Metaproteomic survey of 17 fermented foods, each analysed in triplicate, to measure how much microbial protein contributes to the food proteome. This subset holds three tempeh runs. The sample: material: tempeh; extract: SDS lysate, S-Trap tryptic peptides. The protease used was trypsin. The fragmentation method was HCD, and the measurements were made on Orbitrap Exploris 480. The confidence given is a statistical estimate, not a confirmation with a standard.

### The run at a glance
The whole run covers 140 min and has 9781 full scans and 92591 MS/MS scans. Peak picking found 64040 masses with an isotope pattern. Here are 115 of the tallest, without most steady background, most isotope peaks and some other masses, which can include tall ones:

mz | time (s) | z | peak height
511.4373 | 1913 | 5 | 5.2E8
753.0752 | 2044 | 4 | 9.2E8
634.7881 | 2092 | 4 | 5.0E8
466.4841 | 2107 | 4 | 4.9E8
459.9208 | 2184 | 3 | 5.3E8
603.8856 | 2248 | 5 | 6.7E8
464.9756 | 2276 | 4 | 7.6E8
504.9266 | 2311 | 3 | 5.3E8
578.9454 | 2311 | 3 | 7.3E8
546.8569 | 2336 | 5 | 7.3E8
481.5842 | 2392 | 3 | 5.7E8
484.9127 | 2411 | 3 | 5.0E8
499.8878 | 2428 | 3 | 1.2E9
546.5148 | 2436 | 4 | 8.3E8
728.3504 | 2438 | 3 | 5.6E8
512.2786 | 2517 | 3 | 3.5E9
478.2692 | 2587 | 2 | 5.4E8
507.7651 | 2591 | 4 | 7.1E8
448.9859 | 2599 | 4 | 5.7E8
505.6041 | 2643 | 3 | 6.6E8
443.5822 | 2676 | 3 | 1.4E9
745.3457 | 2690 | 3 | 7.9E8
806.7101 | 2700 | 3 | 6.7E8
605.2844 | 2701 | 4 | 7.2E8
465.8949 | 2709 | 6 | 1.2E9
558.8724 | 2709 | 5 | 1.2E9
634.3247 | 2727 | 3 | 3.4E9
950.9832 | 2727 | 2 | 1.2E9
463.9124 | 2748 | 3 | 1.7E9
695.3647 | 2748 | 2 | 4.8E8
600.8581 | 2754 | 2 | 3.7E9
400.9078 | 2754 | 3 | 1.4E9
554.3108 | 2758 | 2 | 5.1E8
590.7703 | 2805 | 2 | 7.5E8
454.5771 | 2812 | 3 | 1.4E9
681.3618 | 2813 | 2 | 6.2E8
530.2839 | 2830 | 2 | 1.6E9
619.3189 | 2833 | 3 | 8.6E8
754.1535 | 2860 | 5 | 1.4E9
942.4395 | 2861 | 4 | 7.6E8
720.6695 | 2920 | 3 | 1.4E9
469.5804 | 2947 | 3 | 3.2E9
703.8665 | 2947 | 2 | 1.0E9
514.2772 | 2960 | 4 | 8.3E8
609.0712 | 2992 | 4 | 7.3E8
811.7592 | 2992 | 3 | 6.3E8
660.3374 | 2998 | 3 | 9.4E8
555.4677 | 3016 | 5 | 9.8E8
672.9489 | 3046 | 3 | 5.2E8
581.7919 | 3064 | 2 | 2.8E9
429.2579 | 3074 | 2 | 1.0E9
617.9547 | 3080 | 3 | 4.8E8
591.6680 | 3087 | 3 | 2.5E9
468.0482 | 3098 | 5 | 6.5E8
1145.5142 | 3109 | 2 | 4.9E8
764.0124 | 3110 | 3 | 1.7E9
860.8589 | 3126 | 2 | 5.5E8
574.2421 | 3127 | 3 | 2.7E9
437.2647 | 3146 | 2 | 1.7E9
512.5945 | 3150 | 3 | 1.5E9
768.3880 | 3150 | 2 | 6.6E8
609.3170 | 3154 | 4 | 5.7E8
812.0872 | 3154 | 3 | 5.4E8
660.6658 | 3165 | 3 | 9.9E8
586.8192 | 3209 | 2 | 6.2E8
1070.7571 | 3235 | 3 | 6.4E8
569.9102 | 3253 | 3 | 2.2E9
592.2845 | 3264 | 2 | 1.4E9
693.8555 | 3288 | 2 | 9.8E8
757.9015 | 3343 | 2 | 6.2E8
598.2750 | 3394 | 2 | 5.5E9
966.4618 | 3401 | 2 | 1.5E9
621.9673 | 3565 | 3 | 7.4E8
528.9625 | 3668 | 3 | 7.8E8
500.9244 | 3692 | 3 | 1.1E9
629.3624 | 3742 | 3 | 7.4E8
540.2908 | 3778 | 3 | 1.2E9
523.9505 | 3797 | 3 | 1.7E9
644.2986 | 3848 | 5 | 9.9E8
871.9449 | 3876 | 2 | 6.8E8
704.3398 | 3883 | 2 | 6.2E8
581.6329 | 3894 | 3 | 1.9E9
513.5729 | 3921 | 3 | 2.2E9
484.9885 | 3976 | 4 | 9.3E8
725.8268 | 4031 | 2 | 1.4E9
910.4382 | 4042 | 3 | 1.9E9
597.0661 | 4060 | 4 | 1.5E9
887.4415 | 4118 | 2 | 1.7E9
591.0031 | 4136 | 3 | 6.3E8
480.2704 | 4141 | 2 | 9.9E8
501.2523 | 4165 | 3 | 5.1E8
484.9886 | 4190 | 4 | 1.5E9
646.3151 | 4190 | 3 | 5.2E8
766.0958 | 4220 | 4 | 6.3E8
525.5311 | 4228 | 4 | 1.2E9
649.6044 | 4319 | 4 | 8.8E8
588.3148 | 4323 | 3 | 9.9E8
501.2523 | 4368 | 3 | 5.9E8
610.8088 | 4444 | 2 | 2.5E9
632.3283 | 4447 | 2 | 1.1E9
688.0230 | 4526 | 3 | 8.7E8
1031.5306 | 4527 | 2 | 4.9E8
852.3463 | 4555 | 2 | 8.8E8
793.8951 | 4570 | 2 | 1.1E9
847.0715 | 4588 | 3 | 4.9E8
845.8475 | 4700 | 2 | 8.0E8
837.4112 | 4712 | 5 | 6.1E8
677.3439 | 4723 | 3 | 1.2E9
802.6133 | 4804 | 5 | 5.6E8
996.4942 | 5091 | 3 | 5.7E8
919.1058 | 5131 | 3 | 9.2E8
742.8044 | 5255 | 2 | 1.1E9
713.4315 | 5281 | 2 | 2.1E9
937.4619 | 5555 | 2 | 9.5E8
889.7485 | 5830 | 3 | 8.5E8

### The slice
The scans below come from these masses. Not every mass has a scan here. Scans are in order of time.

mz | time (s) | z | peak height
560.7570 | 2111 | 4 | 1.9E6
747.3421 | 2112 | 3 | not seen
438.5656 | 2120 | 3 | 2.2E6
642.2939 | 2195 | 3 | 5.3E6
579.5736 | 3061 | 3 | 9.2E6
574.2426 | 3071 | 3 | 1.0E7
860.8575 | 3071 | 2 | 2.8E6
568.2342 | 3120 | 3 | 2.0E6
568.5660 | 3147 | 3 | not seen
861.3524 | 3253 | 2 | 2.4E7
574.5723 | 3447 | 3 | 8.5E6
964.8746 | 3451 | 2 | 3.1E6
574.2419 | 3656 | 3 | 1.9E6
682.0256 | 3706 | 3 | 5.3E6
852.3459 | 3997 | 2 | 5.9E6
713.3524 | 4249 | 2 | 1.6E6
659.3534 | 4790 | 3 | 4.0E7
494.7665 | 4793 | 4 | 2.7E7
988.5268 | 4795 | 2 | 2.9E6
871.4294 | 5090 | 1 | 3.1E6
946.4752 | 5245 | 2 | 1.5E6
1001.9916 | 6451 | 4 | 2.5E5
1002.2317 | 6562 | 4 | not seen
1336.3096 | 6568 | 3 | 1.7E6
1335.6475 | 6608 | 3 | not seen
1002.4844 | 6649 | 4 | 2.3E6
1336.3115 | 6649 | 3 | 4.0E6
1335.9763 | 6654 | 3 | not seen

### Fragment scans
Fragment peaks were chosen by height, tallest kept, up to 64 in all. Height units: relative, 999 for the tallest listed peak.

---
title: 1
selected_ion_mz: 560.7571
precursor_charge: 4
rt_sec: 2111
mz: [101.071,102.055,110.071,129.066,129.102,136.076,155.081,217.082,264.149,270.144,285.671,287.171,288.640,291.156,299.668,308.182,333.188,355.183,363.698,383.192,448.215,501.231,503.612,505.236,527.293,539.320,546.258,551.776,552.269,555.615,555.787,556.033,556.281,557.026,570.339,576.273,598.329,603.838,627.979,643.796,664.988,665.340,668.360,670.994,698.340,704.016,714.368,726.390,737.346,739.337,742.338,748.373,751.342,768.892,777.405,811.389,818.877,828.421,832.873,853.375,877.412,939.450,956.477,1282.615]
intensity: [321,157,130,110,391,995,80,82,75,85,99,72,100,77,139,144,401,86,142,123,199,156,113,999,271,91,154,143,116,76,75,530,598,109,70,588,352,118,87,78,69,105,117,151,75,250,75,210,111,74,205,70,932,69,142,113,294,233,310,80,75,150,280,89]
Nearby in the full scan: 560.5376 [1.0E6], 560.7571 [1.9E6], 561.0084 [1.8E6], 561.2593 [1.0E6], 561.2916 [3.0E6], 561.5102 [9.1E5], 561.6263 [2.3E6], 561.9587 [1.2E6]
Best match: PGIDTHNQQHGTTGGYAGDTGR
Reliability: 0.90
Annotated peaks:
  505.236 y5
  136.076 Imm-Y
  751.342 b15^2
  576.273 y6
  333.188 y3
  101.071 Imm-Q
  832.873 b16^2
  742.338 b15-H2O^2
  448.215 y4
  501.231 b15^3
  110.071 Imm-H
  383.192 b4
  129.066 int. AG
  288.640 y6^2
  217.082 int. DT
  155.081 b2
  853.375 y9
  643.796 b12^2
  739.337 y7

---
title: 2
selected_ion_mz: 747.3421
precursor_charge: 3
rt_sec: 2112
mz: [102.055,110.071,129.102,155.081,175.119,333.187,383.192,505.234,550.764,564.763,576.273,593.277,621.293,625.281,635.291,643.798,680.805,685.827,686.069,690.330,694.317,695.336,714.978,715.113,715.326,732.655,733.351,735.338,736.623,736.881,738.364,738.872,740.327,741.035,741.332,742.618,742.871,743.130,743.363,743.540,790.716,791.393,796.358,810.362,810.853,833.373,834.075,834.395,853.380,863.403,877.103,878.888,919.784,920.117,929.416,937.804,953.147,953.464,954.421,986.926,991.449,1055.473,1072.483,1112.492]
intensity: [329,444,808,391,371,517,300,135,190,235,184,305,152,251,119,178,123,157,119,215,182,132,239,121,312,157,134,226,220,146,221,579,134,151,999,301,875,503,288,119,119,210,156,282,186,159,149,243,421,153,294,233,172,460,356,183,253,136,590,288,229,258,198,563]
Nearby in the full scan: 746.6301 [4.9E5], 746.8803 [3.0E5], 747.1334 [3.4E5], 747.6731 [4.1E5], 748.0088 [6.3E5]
The same neutral mass as scan 1, in a different charge state and at about the same time. Shared peaks include scan 1's b2, b4, b12^2, y3, y5, y6 and y9.
Best match: PGIDTHNQQHGTTGGYAGDTGR
Reliability: 0.99
Annotated peaks:
  741.332 precursor-H2O^3
  954.421 y10
  1112.492 y12
  333.187 y3
  110.071 Imm-H
  853.380 y9
  155.081 b2
  175.119 y1
  929.416 y18^2
  593.277 b11^2
  383.192 b4
  986.926 y19^2
  810.362 y16^2
  1055.473 y11
  625.281 y13^2
  564.763 b10^2
  878.888 y17^2
  991.449 b9
  735.338 b7
  576.273 y6
  694.317 b13^2
  643.798 b12^2
  796.358 y8
  863.403 b8
  621.293 b6
  505.234 y5
  680.805 y14-NH3^2
  635.291 b12-NH3^2

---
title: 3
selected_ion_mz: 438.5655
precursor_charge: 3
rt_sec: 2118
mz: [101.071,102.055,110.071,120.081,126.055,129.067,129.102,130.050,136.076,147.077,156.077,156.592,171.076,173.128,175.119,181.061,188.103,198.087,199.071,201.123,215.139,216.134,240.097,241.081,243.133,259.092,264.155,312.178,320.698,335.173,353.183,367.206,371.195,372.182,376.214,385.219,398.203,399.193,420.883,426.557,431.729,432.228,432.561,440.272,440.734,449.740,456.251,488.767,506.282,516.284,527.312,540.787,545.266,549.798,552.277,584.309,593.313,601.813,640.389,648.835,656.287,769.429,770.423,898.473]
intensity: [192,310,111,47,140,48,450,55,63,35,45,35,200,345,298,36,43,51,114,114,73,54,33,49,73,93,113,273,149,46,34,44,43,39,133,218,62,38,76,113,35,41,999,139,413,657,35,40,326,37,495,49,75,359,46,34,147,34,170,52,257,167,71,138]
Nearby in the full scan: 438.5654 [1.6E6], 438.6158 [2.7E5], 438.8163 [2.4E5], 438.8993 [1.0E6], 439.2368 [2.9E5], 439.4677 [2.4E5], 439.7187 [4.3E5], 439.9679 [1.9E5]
Best match: QSSLEEISKHR
Reliability: 0.99
Annotated peaks:
  432.561 precursor-H2O^3
  449.740 y7^2
  440.734 y7-H2O^2
  549.798 y9^2
  173.128 int. SL-CO
  506.282 y8^2
  102.055 Imm-E
  175.119 y1
  312.178 y2
  656.287 b6-H2O
  385.219 y6^2
  101.071 a1
  640.389 y5
  769.429 y6
  320.698 y5^2
  593.313 y10^2
  440.272 y3
  898.473 y7
  376.214 y6-H2O^2
  201.123 int. SL
  199.071 b2-NH3
  264.155 y4^2
  110.071 Imm-H
  259.092 int. EE
  215.139 int. LE-CO
  243.133 int. LE
  398.203 b4-H2O
  216.134 int. SK
  198.087 b2-H2O
  241.081 int. EE-H2O
  540.787 y9-H2O^2
  188.103 a2
  156.592 y2^2
  584.309 y10-H2O^2

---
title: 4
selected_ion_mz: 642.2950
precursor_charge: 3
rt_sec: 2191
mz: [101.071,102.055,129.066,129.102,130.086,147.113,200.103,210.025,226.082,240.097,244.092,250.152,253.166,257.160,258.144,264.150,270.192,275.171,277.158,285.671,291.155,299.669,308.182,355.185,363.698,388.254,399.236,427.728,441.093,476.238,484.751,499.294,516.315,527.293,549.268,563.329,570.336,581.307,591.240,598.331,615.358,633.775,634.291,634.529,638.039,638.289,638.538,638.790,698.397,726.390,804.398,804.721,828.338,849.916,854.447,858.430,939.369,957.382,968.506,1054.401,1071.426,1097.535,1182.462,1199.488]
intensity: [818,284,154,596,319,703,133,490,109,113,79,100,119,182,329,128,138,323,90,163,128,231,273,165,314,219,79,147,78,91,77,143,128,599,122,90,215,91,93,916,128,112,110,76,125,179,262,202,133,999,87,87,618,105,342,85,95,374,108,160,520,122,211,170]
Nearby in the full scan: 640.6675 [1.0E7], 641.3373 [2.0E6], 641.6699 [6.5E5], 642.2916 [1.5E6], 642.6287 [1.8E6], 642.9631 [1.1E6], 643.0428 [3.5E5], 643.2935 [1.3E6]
Best match: no peptide assigned

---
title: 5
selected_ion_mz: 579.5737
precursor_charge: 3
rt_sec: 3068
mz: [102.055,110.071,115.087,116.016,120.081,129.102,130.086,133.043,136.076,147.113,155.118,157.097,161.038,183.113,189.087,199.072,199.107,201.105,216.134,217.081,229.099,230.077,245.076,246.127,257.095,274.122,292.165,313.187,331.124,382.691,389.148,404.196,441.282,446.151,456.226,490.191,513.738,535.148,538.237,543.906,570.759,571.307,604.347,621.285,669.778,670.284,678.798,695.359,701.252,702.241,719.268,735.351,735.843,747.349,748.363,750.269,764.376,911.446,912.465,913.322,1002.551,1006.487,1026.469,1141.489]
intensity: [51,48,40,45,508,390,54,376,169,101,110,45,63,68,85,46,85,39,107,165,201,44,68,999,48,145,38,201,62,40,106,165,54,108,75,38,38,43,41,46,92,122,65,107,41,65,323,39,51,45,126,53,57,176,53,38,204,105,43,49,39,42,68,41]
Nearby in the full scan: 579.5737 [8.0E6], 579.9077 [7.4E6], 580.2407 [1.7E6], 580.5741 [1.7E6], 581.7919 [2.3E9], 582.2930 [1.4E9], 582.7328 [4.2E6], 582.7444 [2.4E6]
Best match: not identified

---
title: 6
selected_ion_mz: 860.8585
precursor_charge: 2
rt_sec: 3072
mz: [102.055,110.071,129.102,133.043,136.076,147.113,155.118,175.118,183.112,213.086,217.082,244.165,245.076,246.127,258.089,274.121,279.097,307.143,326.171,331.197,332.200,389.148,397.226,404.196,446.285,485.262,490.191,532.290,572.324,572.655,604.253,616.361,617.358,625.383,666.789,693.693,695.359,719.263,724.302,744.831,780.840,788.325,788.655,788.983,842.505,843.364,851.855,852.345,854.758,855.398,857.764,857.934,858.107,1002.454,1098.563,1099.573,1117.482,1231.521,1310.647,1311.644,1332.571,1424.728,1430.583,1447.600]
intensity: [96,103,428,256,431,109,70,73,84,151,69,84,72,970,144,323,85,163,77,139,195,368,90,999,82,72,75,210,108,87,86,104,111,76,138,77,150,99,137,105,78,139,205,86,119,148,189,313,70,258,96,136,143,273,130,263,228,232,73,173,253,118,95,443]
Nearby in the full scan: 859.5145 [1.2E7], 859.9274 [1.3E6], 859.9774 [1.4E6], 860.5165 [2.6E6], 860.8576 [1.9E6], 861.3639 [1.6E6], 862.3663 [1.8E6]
Best match: C(+57.02)LDTNDFC(+57.02)YKPC(+57.02)K
Reliability: 0.99
Annotated peaks:
  404.196 y3
  246.127 a2
  1447.600 y11
  136.076 Imm-Y
  129.102 y1-H2O
  389.148 b3
  274.121 b2
  852.345 precursor-NH3^2
  1002.454 y7
  133.043 a1
  1332.571 y10
  1231.521 y9
  1117.482 y8
  532.290 y4
  851.855 precursor-H2O^2
  307.143 y2
  695.359 y5
  258.089 int. PC(+57.02)
  666.789 y10^2
  724.302 y11^2
  147.113 y1
  719.263 b6
  1430.583 y11-NH3
  780.840 y12^2
  490.191 b4
  217.082 int. DT

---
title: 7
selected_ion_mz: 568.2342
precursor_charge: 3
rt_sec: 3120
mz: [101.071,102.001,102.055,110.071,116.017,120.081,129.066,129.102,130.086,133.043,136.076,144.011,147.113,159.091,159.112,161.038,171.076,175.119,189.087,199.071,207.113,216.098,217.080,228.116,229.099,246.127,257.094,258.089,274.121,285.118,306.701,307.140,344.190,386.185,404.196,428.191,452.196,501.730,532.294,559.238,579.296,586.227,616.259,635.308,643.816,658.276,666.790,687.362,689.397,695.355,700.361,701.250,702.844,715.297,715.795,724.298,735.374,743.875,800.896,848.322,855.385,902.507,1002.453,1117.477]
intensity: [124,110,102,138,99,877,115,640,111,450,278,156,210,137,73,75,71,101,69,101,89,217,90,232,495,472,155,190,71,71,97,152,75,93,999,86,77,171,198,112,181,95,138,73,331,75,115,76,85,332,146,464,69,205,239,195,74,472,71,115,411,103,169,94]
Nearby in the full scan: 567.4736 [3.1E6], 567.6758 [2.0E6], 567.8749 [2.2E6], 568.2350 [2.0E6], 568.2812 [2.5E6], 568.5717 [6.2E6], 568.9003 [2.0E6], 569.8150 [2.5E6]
Against scan 6, the neutral mass is about 18.02 Da lighter. Shared peaks include that scan's y1, y2, y3, y4, y5, y7, y8 and y10^2. Shifted by that mass, divided by the ion's charge: that scan's b6 to 701.250, y11^2 to 715.297.
Best match: C(+57.02)LD(-18.01)TNDFC(+57.02)YKPC(+57.02)K
Reliability: 0.70
Lower-ranked matches: C(+57.02)LDT(-18.01)NDFC(+57.02)YKPC(+57.02)K (prob. 0.15)
Same sequence; the site is what is uncertain.
Annotated peaks under the best match:
  404.196 y3
  120.081 Imm-F
  129.102 y1-H2O
  246.127 a2
  701.250 b6
  133.043 a1
  855.385 y6
  695.355 y5
  136.076 Imm-Y
  715.795 y11^2 iso1
  216.098 int. TN
  147.113 y1
  715.297 y11^2
  532.294 y4
  258.089 int. PC(+57.02)
  501.730 y7^2
  1002.453 y7
  307.140 y2
  616.259 y9^2
  666.790 y10^2
  848.322 b7
  559.238 y8^2
  130.086 y1-NH3
  199.071 int. D(-18.01)T
  586.227 b5
  1117.477 y8
  386.185 y3-H2O
  428.191 y6^2
  452.196 int. C(+57.02)YK
  658.276 y10-NH3^2
  171.076 int. D(-18.01)T-CO
  274.121 b2

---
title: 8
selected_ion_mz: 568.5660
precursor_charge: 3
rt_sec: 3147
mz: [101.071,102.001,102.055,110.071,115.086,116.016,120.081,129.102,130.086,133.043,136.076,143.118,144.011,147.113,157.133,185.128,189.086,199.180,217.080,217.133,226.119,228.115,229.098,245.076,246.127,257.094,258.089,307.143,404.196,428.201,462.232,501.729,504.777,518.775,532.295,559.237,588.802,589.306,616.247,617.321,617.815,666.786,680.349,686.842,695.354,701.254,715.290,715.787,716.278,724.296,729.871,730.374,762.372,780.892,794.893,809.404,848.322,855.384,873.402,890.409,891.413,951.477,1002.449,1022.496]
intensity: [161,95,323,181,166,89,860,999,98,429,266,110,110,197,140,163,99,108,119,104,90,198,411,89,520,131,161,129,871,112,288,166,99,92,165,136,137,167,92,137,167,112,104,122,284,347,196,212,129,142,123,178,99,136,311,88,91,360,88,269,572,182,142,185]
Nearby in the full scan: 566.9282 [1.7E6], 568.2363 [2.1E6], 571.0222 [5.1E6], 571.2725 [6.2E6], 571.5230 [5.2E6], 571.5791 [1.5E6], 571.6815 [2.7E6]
Best match: unassigned

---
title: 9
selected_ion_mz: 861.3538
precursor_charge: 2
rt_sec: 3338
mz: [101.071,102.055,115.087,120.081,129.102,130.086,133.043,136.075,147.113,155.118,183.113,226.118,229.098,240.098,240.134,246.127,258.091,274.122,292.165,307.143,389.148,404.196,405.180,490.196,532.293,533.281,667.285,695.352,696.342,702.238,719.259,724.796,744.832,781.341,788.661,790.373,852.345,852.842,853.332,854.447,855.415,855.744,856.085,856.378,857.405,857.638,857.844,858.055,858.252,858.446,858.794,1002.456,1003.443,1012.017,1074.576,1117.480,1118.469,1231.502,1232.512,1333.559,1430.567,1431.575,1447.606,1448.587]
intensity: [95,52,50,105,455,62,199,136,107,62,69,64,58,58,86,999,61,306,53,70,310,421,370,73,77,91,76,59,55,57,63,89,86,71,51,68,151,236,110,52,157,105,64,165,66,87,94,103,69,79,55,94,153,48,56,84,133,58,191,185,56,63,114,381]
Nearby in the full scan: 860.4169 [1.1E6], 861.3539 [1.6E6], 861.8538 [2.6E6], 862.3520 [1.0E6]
Best match: unassigned

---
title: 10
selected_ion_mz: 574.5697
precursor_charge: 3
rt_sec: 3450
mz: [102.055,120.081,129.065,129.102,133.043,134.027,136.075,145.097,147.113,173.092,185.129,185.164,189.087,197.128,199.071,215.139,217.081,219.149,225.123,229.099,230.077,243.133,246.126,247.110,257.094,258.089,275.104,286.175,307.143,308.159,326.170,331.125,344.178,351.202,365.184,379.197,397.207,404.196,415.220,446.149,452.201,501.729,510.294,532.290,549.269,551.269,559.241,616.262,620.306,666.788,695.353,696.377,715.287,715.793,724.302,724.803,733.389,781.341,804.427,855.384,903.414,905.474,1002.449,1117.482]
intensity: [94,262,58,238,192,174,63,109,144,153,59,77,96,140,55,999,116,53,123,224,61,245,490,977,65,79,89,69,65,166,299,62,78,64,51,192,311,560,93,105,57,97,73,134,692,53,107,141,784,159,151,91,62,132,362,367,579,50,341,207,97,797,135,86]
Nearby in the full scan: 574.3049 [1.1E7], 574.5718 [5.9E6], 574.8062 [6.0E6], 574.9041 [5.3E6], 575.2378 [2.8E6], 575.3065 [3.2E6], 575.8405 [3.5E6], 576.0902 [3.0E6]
Best match: no reliable match

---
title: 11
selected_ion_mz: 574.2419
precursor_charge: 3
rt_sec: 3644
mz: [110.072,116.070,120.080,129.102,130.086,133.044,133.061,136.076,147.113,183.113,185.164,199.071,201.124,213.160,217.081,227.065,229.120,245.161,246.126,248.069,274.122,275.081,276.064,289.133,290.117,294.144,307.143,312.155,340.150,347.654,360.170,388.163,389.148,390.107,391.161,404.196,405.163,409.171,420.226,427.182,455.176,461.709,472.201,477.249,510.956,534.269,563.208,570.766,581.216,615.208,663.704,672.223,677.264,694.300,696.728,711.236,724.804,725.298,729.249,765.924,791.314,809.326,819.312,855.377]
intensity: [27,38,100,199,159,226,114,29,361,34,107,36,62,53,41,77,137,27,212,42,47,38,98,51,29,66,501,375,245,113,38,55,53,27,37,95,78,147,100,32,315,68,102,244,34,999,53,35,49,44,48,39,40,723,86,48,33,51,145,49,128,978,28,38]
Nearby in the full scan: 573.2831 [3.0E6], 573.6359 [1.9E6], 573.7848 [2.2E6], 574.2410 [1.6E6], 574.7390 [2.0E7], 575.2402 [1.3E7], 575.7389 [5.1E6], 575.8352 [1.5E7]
Same neutral mass as scan 6, at another charge, but 10 min later. Recurring here: scan 6's b2, b3, y1, y2 and y3.
Best match: C(+57.02)LDTNDFC(+57.02)YKPC(+57.02)K
Reliability: 0.99
Annotated peaks:
  307.143 y2
  147.113 y1
  133.044 a1
  246.126 a2
  129.102 y1-H2O
  130.086 y1-NH3
  120.080 Imm-F
  404.196 y3
  389.148 b3
  289.133 y2-H2O
  274.122 b2
  855.377 y6
  136.076 Imm-Y
  290.117 y2-NH3

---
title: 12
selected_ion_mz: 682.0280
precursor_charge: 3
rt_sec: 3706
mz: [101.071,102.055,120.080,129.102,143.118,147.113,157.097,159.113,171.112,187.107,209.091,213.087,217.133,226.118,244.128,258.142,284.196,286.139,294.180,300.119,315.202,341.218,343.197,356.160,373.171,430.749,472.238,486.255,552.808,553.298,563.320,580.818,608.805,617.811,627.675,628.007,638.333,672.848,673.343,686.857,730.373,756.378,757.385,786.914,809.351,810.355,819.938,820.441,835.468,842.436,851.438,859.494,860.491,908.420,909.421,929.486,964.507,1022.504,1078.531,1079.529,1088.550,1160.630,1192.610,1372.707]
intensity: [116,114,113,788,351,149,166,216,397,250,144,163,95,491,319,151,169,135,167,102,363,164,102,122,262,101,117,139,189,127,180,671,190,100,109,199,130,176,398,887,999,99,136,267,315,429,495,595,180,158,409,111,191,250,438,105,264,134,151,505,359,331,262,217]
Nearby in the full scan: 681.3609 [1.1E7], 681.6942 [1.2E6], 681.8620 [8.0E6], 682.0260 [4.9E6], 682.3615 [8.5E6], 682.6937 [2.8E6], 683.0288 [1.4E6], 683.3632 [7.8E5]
Best match: VSGVEISPDPVESGKPATFK
Reliability: 0.90
Annotated peaks:
  730.373 y14^2
  686.857 y13^2
  129.102 y1-H2O
  580.818 y11^2
  226.118 b3-H2O
  851.438 y16^2
  315.202 a4
  1160.630 y11
  244.128 b3
  786.914 y15^2
  964.507 y9
  373.171 int. SGVE
  187.107 b2
  1372.707 y13
  159.113 a2
  835.468 y8
  563.320 y5
  294.180 y2
  157.097 int. GV
  213.087 int. PD
  842.436 y16-H2O^2
  147.113 y1
  286.139 int. GVE
  638.333 y12^2
  472.238 b5
  102.055 Imm-E
  120.080 Imm-F
  929.486 y18^2
  300.119 int. SPD
  343.197 b4
Probably co-isolated: AVLGLVSESETEK (2+, m/z 681.36): b2 171.112, b3 284.196, b4 341.218, y7 809.351, y8 908.420

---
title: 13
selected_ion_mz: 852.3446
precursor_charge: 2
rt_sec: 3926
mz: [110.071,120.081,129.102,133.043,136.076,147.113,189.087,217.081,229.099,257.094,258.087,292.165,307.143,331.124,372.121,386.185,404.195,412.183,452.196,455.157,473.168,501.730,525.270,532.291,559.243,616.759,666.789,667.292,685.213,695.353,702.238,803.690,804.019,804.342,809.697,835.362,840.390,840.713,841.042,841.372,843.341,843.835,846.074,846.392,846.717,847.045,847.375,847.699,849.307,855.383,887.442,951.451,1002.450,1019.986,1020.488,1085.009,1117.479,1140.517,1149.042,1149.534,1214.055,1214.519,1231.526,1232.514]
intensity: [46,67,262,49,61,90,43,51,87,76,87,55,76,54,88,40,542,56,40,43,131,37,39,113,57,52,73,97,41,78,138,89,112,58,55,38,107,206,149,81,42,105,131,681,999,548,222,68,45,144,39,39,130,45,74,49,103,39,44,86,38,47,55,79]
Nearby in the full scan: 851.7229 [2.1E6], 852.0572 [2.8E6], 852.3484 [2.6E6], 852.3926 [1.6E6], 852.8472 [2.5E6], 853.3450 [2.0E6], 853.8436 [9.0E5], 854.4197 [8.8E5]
Against scan 6, the neutral mass is about 17.03 Da lighter. Recurring here: scan 6's y2, y3, y4, y5, y7, y8, y9 and y10^2. Shifted by that mass: scan 6's b2 to 257.094, b3 to 372.121, b4 to 473.168, b6 to 702.238.
Best match: C(+39.99)LDTNDFC(+57.02)YKPC(+57.02)K
Reliability: 0.75
Lower-ranked matches: anything else (prob. 0.25)
Annotated peaks:
  404.195 y3
  129.102 y1-H2O
  855.383 y6
  702.238 b6
  473.168 b4
  1002.450 y7
  532.291 y4
  843.835 precursor-NH3^2
  1117.479 y8
  667.292 y10^2 iso1
  147.113 y1
  372.121 b3
  229.099 a2
  695.353 y5
  307.143 y2
  257.094 b2
  666.789 y10^2
  120.081 Imm-F
  136.076 Imm-Y
  559.243 y8^2
  1231.526 y9
  331.124 int. DTN
  133.043 Imm-C(cam)
  849.307 b7
  455.157 b4-H2O
  843.341 precursor-H2O^2
  685.213 b6-NH3
  386.185 y3-H2O
  452.196 int. C(+57.02)YK
  501.730 y7^2

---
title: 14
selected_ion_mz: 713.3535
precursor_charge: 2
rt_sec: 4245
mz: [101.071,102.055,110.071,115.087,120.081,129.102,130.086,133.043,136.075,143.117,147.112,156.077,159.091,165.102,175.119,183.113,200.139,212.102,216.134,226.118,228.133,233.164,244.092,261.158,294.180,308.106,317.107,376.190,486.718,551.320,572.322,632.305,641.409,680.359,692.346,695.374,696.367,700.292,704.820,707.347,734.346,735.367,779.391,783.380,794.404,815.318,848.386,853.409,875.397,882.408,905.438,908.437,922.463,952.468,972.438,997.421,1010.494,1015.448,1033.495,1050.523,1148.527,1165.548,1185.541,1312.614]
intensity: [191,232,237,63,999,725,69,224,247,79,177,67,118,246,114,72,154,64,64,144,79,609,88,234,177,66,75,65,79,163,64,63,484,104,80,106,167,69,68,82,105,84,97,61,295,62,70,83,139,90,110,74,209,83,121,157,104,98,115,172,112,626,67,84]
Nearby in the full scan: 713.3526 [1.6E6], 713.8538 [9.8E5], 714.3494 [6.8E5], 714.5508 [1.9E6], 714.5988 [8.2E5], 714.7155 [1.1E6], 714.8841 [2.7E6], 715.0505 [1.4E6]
Best match: LFN(+0.98)QQNEGSIFK
Reliability: 0.99
Annotated peaks:
  120.081 Imm-F
  129.102 y1-H2O
  1165.548 y10
  233.164 a2
  794.404 y7
  261.158 b2
  102.055 Imm-E
  922.463 y8
  101.071 Imm-Q
  147.112 y1
  294.180 y2
  1050.523 y9
  551.320 y5
  875.397 b7
  1033.495 y9-NH3
  1148.527 y10-NH3
  905.438 y8-NH3
  680.359 y6
  244.092 int. N(+0.98)Q
  1312.614 y11
  130.086 y1-NH3
  376.190 b3
  632.305 b5

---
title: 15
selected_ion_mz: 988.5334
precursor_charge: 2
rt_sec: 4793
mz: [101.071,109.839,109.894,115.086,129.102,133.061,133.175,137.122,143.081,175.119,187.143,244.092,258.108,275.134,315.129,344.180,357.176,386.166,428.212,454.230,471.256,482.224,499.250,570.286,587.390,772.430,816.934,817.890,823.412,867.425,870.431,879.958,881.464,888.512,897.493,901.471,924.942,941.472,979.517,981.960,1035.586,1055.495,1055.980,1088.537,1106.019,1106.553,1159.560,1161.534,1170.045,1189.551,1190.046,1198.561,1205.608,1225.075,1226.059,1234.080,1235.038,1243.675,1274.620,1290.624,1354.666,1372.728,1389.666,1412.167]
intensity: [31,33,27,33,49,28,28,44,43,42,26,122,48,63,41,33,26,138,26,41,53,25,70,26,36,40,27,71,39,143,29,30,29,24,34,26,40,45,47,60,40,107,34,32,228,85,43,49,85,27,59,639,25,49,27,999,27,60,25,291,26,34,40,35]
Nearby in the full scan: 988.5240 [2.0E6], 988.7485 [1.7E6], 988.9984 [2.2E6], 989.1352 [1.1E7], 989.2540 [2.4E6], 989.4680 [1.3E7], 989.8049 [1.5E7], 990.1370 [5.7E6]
Best match: TLEFLEHAFSVDKQIAK
Reliability: 0.90
Annotated peaks:
  1243.675 y11
  129.102 y1-H2O
  979.517 precursor-H2O^2
  941.472 b8
  1035.586 y9
  1389.666 b12
  823.412 b14^2
  587.390 y5
  1372.728 y12
  344.180 b3
  1088.537 b9
  101.071 Imm-Q
  879.958 b15^2
  870.431 b7
  881.464 y15^2
  816.934 y14^2
  187.143 a2
  1274.620 b11
  888.512 y8

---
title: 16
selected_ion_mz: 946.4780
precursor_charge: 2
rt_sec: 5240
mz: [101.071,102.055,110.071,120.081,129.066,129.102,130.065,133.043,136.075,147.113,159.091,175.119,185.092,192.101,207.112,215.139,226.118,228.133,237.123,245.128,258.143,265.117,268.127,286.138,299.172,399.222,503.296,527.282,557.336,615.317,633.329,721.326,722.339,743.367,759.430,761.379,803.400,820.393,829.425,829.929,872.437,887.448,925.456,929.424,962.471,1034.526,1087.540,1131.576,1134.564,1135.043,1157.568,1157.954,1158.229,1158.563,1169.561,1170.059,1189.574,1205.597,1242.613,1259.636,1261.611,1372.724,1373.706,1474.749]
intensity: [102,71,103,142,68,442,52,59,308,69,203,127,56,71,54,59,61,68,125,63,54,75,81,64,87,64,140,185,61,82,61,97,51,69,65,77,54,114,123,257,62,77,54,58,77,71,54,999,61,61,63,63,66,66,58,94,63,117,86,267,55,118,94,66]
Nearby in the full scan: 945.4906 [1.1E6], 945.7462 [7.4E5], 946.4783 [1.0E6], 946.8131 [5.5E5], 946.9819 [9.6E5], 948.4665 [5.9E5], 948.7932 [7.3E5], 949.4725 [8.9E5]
Best match: FSPSTLQPTIVSASWDR
Reliability: 0.99
Annotated peaks:
  1131.576 y10
  1259.636 y11
  159.091 Imm-W
  527.282 int. PSTLQ
  120.081 Imm-F
  175.119 y1
  829.425 y15^2
  1372.724 y12
  820.393 y7
  101.071 Imm-Q
  721.326 y6
  1242.613 y11-NH3
  615.317 b6-H2O
  268.127 int. PST-H2O
  761.379 b7
  1034.526 y9
  743.367 b7-H2O
  399.222 int. PSTL
  286.138 int. PST
  633.329 b6
  258.143 int. VSA
  207.112 a2

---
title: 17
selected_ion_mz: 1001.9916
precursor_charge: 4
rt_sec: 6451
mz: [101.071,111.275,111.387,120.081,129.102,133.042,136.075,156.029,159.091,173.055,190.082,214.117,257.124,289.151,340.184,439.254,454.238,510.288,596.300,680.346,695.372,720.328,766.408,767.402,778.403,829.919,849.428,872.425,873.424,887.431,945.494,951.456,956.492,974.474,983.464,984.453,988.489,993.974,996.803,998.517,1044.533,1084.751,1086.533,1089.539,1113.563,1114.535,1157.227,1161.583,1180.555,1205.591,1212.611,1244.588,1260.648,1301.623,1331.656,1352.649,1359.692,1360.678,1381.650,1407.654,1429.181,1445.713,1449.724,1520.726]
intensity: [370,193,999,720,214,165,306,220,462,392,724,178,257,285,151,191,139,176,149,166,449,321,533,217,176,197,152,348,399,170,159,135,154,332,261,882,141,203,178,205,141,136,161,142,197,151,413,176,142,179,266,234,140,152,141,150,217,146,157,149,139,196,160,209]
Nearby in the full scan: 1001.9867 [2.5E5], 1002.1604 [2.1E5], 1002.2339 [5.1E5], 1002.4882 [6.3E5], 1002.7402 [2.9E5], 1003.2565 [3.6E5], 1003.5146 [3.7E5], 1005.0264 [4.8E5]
Best match: AGQPIEVAPSYVFLAC(+57.02)NQC(+57.02)SSYITGQVLHPNGGTVVNG
Reliability: 0.90
Annotated peaks:
  190.082 y2
  120.081 Imm-F
  766.408 b8
  695.372 b7
  173.055 y2-NH3
  101.071 a2
  136.075 Imm-Y
  289.151 y3
  1212.611 b12
  257.124 b3
  1359.692 b13
  1113.563 b11
  439.254 int. PIEV
  510.288 int. PIEVA
  133.042 Imm-C(cam)
  1449.724 y15
  340.184 int. PIE
  596.300 b6
  1331.656 y14-NH3
  951.456 y10

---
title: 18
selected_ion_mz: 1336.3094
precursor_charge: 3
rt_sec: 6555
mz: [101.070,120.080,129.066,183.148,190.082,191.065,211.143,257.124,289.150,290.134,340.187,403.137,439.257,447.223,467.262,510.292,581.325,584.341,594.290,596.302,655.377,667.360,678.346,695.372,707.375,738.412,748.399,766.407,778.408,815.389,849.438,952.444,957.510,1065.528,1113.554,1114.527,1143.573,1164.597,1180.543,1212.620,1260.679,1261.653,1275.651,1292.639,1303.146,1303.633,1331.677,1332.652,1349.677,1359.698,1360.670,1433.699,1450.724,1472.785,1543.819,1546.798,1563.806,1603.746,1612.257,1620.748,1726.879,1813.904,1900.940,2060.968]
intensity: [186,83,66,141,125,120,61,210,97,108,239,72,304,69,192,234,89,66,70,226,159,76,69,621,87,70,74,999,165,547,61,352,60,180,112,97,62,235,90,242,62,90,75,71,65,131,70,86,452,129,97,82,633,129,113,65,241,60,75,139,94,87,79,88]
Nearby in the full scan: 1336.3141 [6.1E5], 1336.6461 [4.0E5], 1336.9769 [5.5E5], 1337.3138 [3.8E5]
Best match: AGQPIEVAPSYVFLAC(+57.02)NQC(+57.02)SSYITGQVLHPNGGTVVN(+0.98)G with an M+1 precursor
Reliability: 0.90
Annotated peaks:
  766.407 b8
  1450.724 y15
  695.372 b7
  815.389 y9
  1349.677 y14
  952.444 y10
  439.257 int. PIEV
  1212.620 b12
  1563.806 y16
  340.187 int. PIE
  1164.597 y12
  510.292 int. PIEVA
  596.302 b6
  257.124 b3
  467.262 b5
  101.070 a2
  1065.528 y11
  183.148 int. PI-CO
  1620.748 y30^2
  1472.785 b14
  1359.698 b13
  191.065 y2
  1543.819 b15
  1113.554 b11
  290.134 y3
  1726.879 y17
  2060.968 y20
  707.375 int. PSYVFL
  1813.904 y18
  1332.652 y14-NH3
  120.080 Imm-F
  1433.699 y15-NH3
  1900.940 y19
  1612.257 y30-NH3^2
  748.399 b8-H2O
  403.137 int. C(+57.02)NQ
  594.290 int. PSYVF
  1331.677 y14-H2O
  738.412 a8
  447.223 int. PSYV
  678.346 b7-NH3
  129.066 b2
  1546.798 y16-NH3
  211.143 int. PI

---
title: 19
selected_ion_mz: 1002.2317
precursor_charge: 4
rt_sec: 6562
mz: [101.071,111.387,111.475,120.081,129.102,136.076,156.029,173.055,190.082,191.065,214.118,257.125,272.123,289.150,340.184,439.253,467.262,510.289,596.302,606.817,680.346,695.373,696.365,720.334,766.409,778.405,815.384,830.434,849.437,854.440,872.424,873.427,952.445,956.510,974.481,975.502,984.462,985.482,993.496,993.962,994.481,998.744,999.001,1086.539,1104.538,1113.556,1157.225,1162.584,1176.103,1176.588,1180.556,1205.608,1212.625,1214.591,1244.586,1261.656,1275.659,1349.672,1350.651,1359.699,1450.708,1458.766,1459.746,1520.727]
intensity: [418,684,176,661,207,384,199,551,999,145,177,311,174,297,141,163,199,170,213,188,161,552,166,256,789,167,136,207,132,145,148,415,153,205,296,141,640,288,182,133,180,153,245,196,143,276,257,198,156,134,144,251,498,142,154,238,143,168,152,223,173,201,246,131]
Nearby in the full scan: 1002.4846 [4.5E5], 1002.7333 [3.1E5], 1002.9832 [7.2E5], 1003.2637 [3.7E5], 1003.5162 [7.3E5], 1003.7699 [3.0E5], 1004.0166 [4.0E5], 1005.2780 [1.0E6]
Relative to scan 17, the neutral mass is about 0.96 Da heavier. Shared peaks include scan 17's b6, b7, b8, b11, b12, b13, y2 and y3. Moved by the same mass: that scan's y15 to 1450.708.
Best match: AGQPIEVAPSYVFLAC(+57.02)NQC(+57.02)SSYITGQVLHPN(+0.98)GGTVVNG
Reliability: 0.80
Lower-ranked matches: anything else (prob. 0.20)
Annotated peaks:
  190.082 y2
  766.409 b8
  120.081 Imm-F
  695.373 b7
  173.055 y2-NH3
  1212.625 b12
  101.071 a2
  136.076 Imm-Y
  257.125 b3
  289.150 y3
  1113.556 b11
  1359.699 b13
  596.302 b6
  467.262 b5
  214.118 int. VN
  272.123 y3-NH3
  1450.708 y15
  510.289 int. PIEVA
  1349.672 y14
  439.253 int. PIEV
  952.445 y10
  340.184 int. PIE
  815.384 y9

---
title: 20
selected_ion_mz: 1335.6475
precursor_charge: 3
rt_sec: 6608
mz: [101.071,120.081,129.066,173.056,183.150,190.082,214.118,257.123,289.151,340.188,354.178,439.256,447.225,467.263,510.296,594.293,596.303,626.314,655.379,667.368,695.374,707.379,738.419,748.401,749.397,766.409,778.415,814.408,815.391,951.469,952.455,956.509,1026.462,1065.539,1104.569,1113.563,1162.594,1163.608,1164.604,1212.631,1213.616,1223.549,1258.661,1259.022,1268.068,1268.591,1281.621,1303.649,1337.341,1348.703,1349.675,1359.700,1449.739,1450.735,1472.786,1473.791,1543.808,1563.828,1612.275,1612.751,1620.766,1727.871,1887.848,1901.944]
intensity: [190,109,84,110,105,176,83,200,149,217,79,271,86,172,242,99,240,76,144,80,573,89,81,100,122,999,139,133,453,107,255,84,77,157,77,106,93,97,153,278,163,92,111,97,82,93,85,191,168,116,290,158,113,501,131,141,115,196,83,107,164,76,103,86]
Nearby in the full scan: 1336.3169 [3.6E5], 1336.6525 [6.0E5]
Same neutral mass as scan 17, in a different charge state, but 3 min later. Shared peaks include that scan's b8, b11, b12, b13, y2, y3, y10 and y15.
Best match: AGQPIEVAPSYVFLAC(+57.02)NQC(+57.02)SSYITGQVLHPNGGTVVNG
Reliability: 0.99
Annotated peaks:
  766.409 b8
  695.374 b7
  1212.631 b12
  439.256 int. PIEV
  510.296 int. PIEVA
  596.303 b6
  340.188 int. PIE
  257.123 b3
  101.071 a2
  190.082 y2
  467.263 b5
  1359.700 b13
  289.151 y3
  1473.791 b14 iso1
  814.408 y9
  1472.786 b14
  1348.703 y14
  1543.808 b15
  1449.739 y15
  173.056 y2-NH3
  120.081 Imm-F
  951.469 y10
  1113.563 b11
  748.401 b8-H2O
  594.293 int. PSYVF
  1163.608 y12
  707.379 int. PSYVFL
  447.225 int. PSYV
  129.066 b2
  214.118 int. VN
  738.419 a8
  354.178 b4

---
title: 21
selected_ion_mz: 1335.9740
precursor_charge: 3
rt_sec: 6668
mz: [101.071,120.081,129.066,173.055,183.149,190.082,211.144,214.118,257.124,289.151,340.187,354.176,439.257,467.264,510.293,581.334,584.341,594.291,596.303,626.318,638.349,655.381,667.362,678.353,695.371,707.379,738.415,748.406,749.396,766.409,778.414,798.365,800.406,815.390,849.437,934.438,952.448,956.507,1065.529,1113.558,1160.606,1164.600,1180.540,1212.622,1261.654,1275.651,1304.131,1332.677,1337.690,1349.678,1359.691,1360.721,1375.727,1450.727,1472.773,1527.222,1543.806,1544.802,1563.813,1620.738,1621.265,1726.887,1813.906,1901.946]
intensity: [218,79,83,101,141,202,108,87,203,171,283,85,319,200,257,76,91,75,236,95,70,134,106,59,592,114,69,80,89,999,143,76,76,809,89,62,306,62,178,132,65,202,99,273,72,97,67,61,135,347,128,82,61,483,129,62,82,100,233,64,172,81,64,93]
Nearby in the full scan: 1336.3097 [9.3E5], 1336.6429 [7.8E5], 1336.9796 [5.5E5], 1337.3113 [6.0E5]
Compared with scan 17, this peptide measures about 0.96 Da heavier. Recurring here: scan 17's b6, b7, b8, b11, b12, b13, y2 and y3.
Best match: AGQPIEVAPSYVFLAC(+57.02)NQC(+57.02)SSYITGQVLHPN(+0.98)GGTVVNG
Reliability: 0.85
Lower-ranked matches: anything else (prob. 0.15)
Annotated peaks:
  766.409 b8
  815.390 y9
  695.371 b7
  1450.727 y15
  1349.678 y14
  439.257 int. PIEV
  952.448 y10
  340.187 int. PIE
  1212.622 b12
  510.293 int. PIEVA
  596.303 b6
  1563.813 y16
  101.071 a2
  257.124 b3
  1164.600 y12
  190.082 y2
  467.264 b5
  1065.529 y11
  289.151 y3
  183.149 int. PI-CO
  1113.558 b11
  1472.773 b14
  1359.691 b13
  707.379 int. PSYVFL
  211.144 int. PI
  173.055 y2-NH3
  1544.802 b15 iso1
  214.118 int. VN
  354.176 b4
  129.066 b2
  1543.806 b15
  1726.887 y17
  120.081 Imm-F
  798.365 y9-NH3
  594.291 int. PSYVF
  738.415 a8
  1813.906 y18
  934.438 y10-H2O

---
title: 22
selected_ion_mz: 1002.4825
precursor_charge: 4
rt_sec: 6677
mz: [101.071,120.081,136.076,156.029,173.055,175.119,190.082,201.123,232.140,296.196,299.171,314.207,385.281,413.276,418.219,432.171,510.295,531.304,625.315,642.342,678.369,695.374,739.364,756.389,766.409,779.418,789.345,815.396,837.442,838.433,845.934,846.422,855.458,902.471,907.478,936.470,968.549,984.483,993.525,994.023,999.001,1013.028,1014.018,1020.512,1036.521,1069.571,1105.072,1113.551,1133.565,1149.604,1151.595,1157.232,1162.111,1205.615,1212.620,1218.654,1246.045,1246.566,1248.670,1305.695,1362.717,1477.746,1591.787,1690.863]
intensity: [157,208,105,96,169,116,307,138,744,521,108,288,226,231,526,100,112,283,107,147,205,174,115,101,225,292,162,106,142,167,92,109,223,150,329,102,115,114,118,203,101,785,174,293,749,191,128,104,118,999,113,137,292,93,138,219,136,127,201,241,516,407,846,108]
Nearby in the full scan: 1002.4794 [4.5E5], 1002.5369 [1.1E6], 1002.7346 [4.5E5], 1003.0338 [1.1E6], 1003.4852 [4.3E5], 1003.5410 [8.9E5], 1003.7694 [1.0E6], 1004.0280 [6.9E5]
Best match: AGQPIEVAPSYVFLAC(+57.02)NQC(+57.02)SSYITGQVLHPN(+0.98)GGTVVNG with an M+1 precursor
Reliability: 0.45
Lower-ranked matches: AGQPIEVAPSYVFLAC(+57.02)N(+0.98)QC(+57.02)SSYITGQVLHPN(+0.98)GGTVVNG (prob. 0.05); anything else (prob. 0.50)
A deamidated peptide is hard to tell from a heavier isotope of the unmodified one.
Annotated peaks under the best match:
  190.082 y2
  766.409 b8
  120.081 Imm-F
  695.374 b7
  173.055 y2-NH3
  101.071 a2
  1212.620 b12
  846.422 b9-NH3
  815.396 y9
  136.076 Imm-Y
  1113.551 b11

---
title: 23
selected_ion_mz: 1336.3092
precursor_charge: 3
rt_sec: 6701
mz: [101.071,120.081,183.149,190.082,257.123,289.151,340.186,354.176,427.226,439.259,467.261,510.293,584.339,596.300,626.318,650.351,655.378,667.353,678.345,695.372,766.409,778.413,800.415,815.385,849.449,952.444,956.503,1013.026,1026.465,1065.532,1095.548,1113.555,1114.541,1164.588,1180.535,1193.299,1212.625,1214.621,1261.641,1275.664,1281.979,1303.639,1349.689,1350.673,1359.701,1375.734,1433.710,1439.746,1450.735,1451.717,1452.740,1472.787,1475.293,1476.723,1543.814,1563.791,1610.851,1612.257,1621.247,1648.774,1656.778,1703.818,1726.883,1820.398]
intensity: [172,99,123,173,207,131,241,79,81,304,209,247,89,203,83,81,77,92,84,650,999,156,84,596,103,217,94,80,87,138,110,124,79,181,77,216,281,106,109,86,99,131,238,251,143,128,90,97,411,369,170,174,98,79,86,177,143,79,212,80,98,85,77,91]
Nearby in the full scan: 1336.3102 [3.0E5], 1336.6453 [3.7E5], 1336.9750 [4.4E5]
Best match: AGQPIEVAPSYVFLAC(+57.02)NQC(+57.02)SSYITGQVLHPN(+0.98)GGTVVNG with an M+1 precursor
Reliability: 0.45
Lower-ranked matches: AGQPIEVAPSYVFLAC(+57.02)N(+0.98)QC(+57.02)SSYITGQVLHPN(+0.98)GGTVVNG (prob. 0.35); AGQPIEVAPSYVFLAC(+57.02)NQ(+0.98)C(+57.02)SSYITGQVLHPN(+0.98)GGTVVNG (prob. 0.10)
Annotated peaks under the best match:
  766.409 b8
  695.372 b7
  815.385 y9
  1450.735 y15
  1212.625 b12
  510.293 int. PIEVA
  340.186 int. PIE
  1349.689 y14
  952.444 y10
  467.261 b5
  257.123 b3
  596.300 b6
  1164.588 y12
  1563.791 y16
  1472.787 b14
  190.082 y2
  101.071 a2
  1359.701 b13
  1065.532 y11
  289.151 y3
  1113.555 b11
  1095.548 b11-H2O
  120.081 Imm-F
  1433.710 y15-NH3
  1543.814 b15
  1703.818 b16
  678.345 b7-NH3
  1612.257 y30-NH3^2
  354.176 b4
  1726.883 y17

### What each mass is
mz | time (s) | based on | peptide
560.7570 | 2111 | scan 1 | PGIDTHNQQHGTTGGYAGDTGR
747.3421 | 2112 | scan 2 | PGIDTHNQQHGTTGGYAGDTGR
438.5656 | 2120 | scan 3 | QSSLEEISKHR
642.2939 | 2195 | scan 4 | unknown
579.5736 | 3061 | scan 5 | unknown
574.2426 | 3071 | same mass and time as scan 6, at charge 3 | C(+57.02)LDTNDFC(+57.02)YKPC(+57.02)K
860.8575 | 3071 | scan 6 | C(+57.02)LDTNDFC(+57.02)YKPC(+57.02)K
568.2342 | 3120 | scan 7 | C(+57.02)LD(-18.01)TNDFC(+57.02)YKPC(+57.02)K (site uncertain)
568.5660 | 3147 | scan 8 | unknown
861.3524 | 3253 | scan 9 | unknown
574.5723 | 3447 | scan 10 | unknown
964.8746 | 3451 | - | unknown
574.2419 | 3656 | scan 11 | C(+57.02)LDTNDFC(+57.02)YKPC(+57.02)K
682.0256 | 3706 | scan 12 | VSGVEISPDPVESGKPATFK
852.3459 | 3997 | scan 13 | C(+39.99)LDTNDFC(+57.02)YKPC(+57.02)K (uncertain)
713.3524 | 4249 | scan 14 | LFN(+0.98)QQNEGSIFK
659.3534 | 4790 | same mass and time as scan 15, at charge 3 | TLEFLEHAFSVDKQIAK
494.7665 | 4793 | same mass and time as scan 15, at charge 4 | TLEFLEHAFSVDKQIAK
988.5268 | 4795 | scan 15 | TLEFLEHAFSVDKQIAK
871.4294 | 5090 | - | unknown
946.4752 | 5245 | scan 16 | FSPSTLQPTIVSASWDR
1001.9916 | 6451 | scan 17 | AGQPIEVAPSYVFLAC(+57.02)NQC(+57.02)SSYITGQVLHPNGGTVVNG
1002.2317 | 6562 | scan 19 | AGQPIEVAPSYVFLAC(+57.02)NQC(+57.02)SSYITGQVLHPN(+0.98)GGTVVNG (uncertain)
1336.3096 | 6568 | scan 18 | AGQPIEVAPSYVFLAC(+57.02)NQC(+57.02)SSYITGQVLHPNGGTVVN(+0.98)G with an M+1 precursor
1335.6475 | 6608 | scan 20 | AGQPIEVAPSYVFLAC(+57.02)NQC(+57.02)SSYITGQVLHPNGGTVVNG
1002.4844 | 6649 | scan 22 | AGQPIEVAPSYVFLAC(+57.02)NQC(+57.02)SSYITGQVLHPN(+0.98)GGTVVNG with an M+1 precursor (only a guess)
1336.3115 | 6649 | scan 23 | AGQPIEVAPSYVFLAC(+57.02)NQC(+57.02)SSYITGQVLHPN(+0.98)GGTVVNG with an M+1 precursor (modification uncertain)
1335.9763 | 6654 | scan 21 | AGQPIEVAPSYVFLAC(+57.02)NQC(+57.02)SSYITGQVLHPN(+0.98)GGTVVNG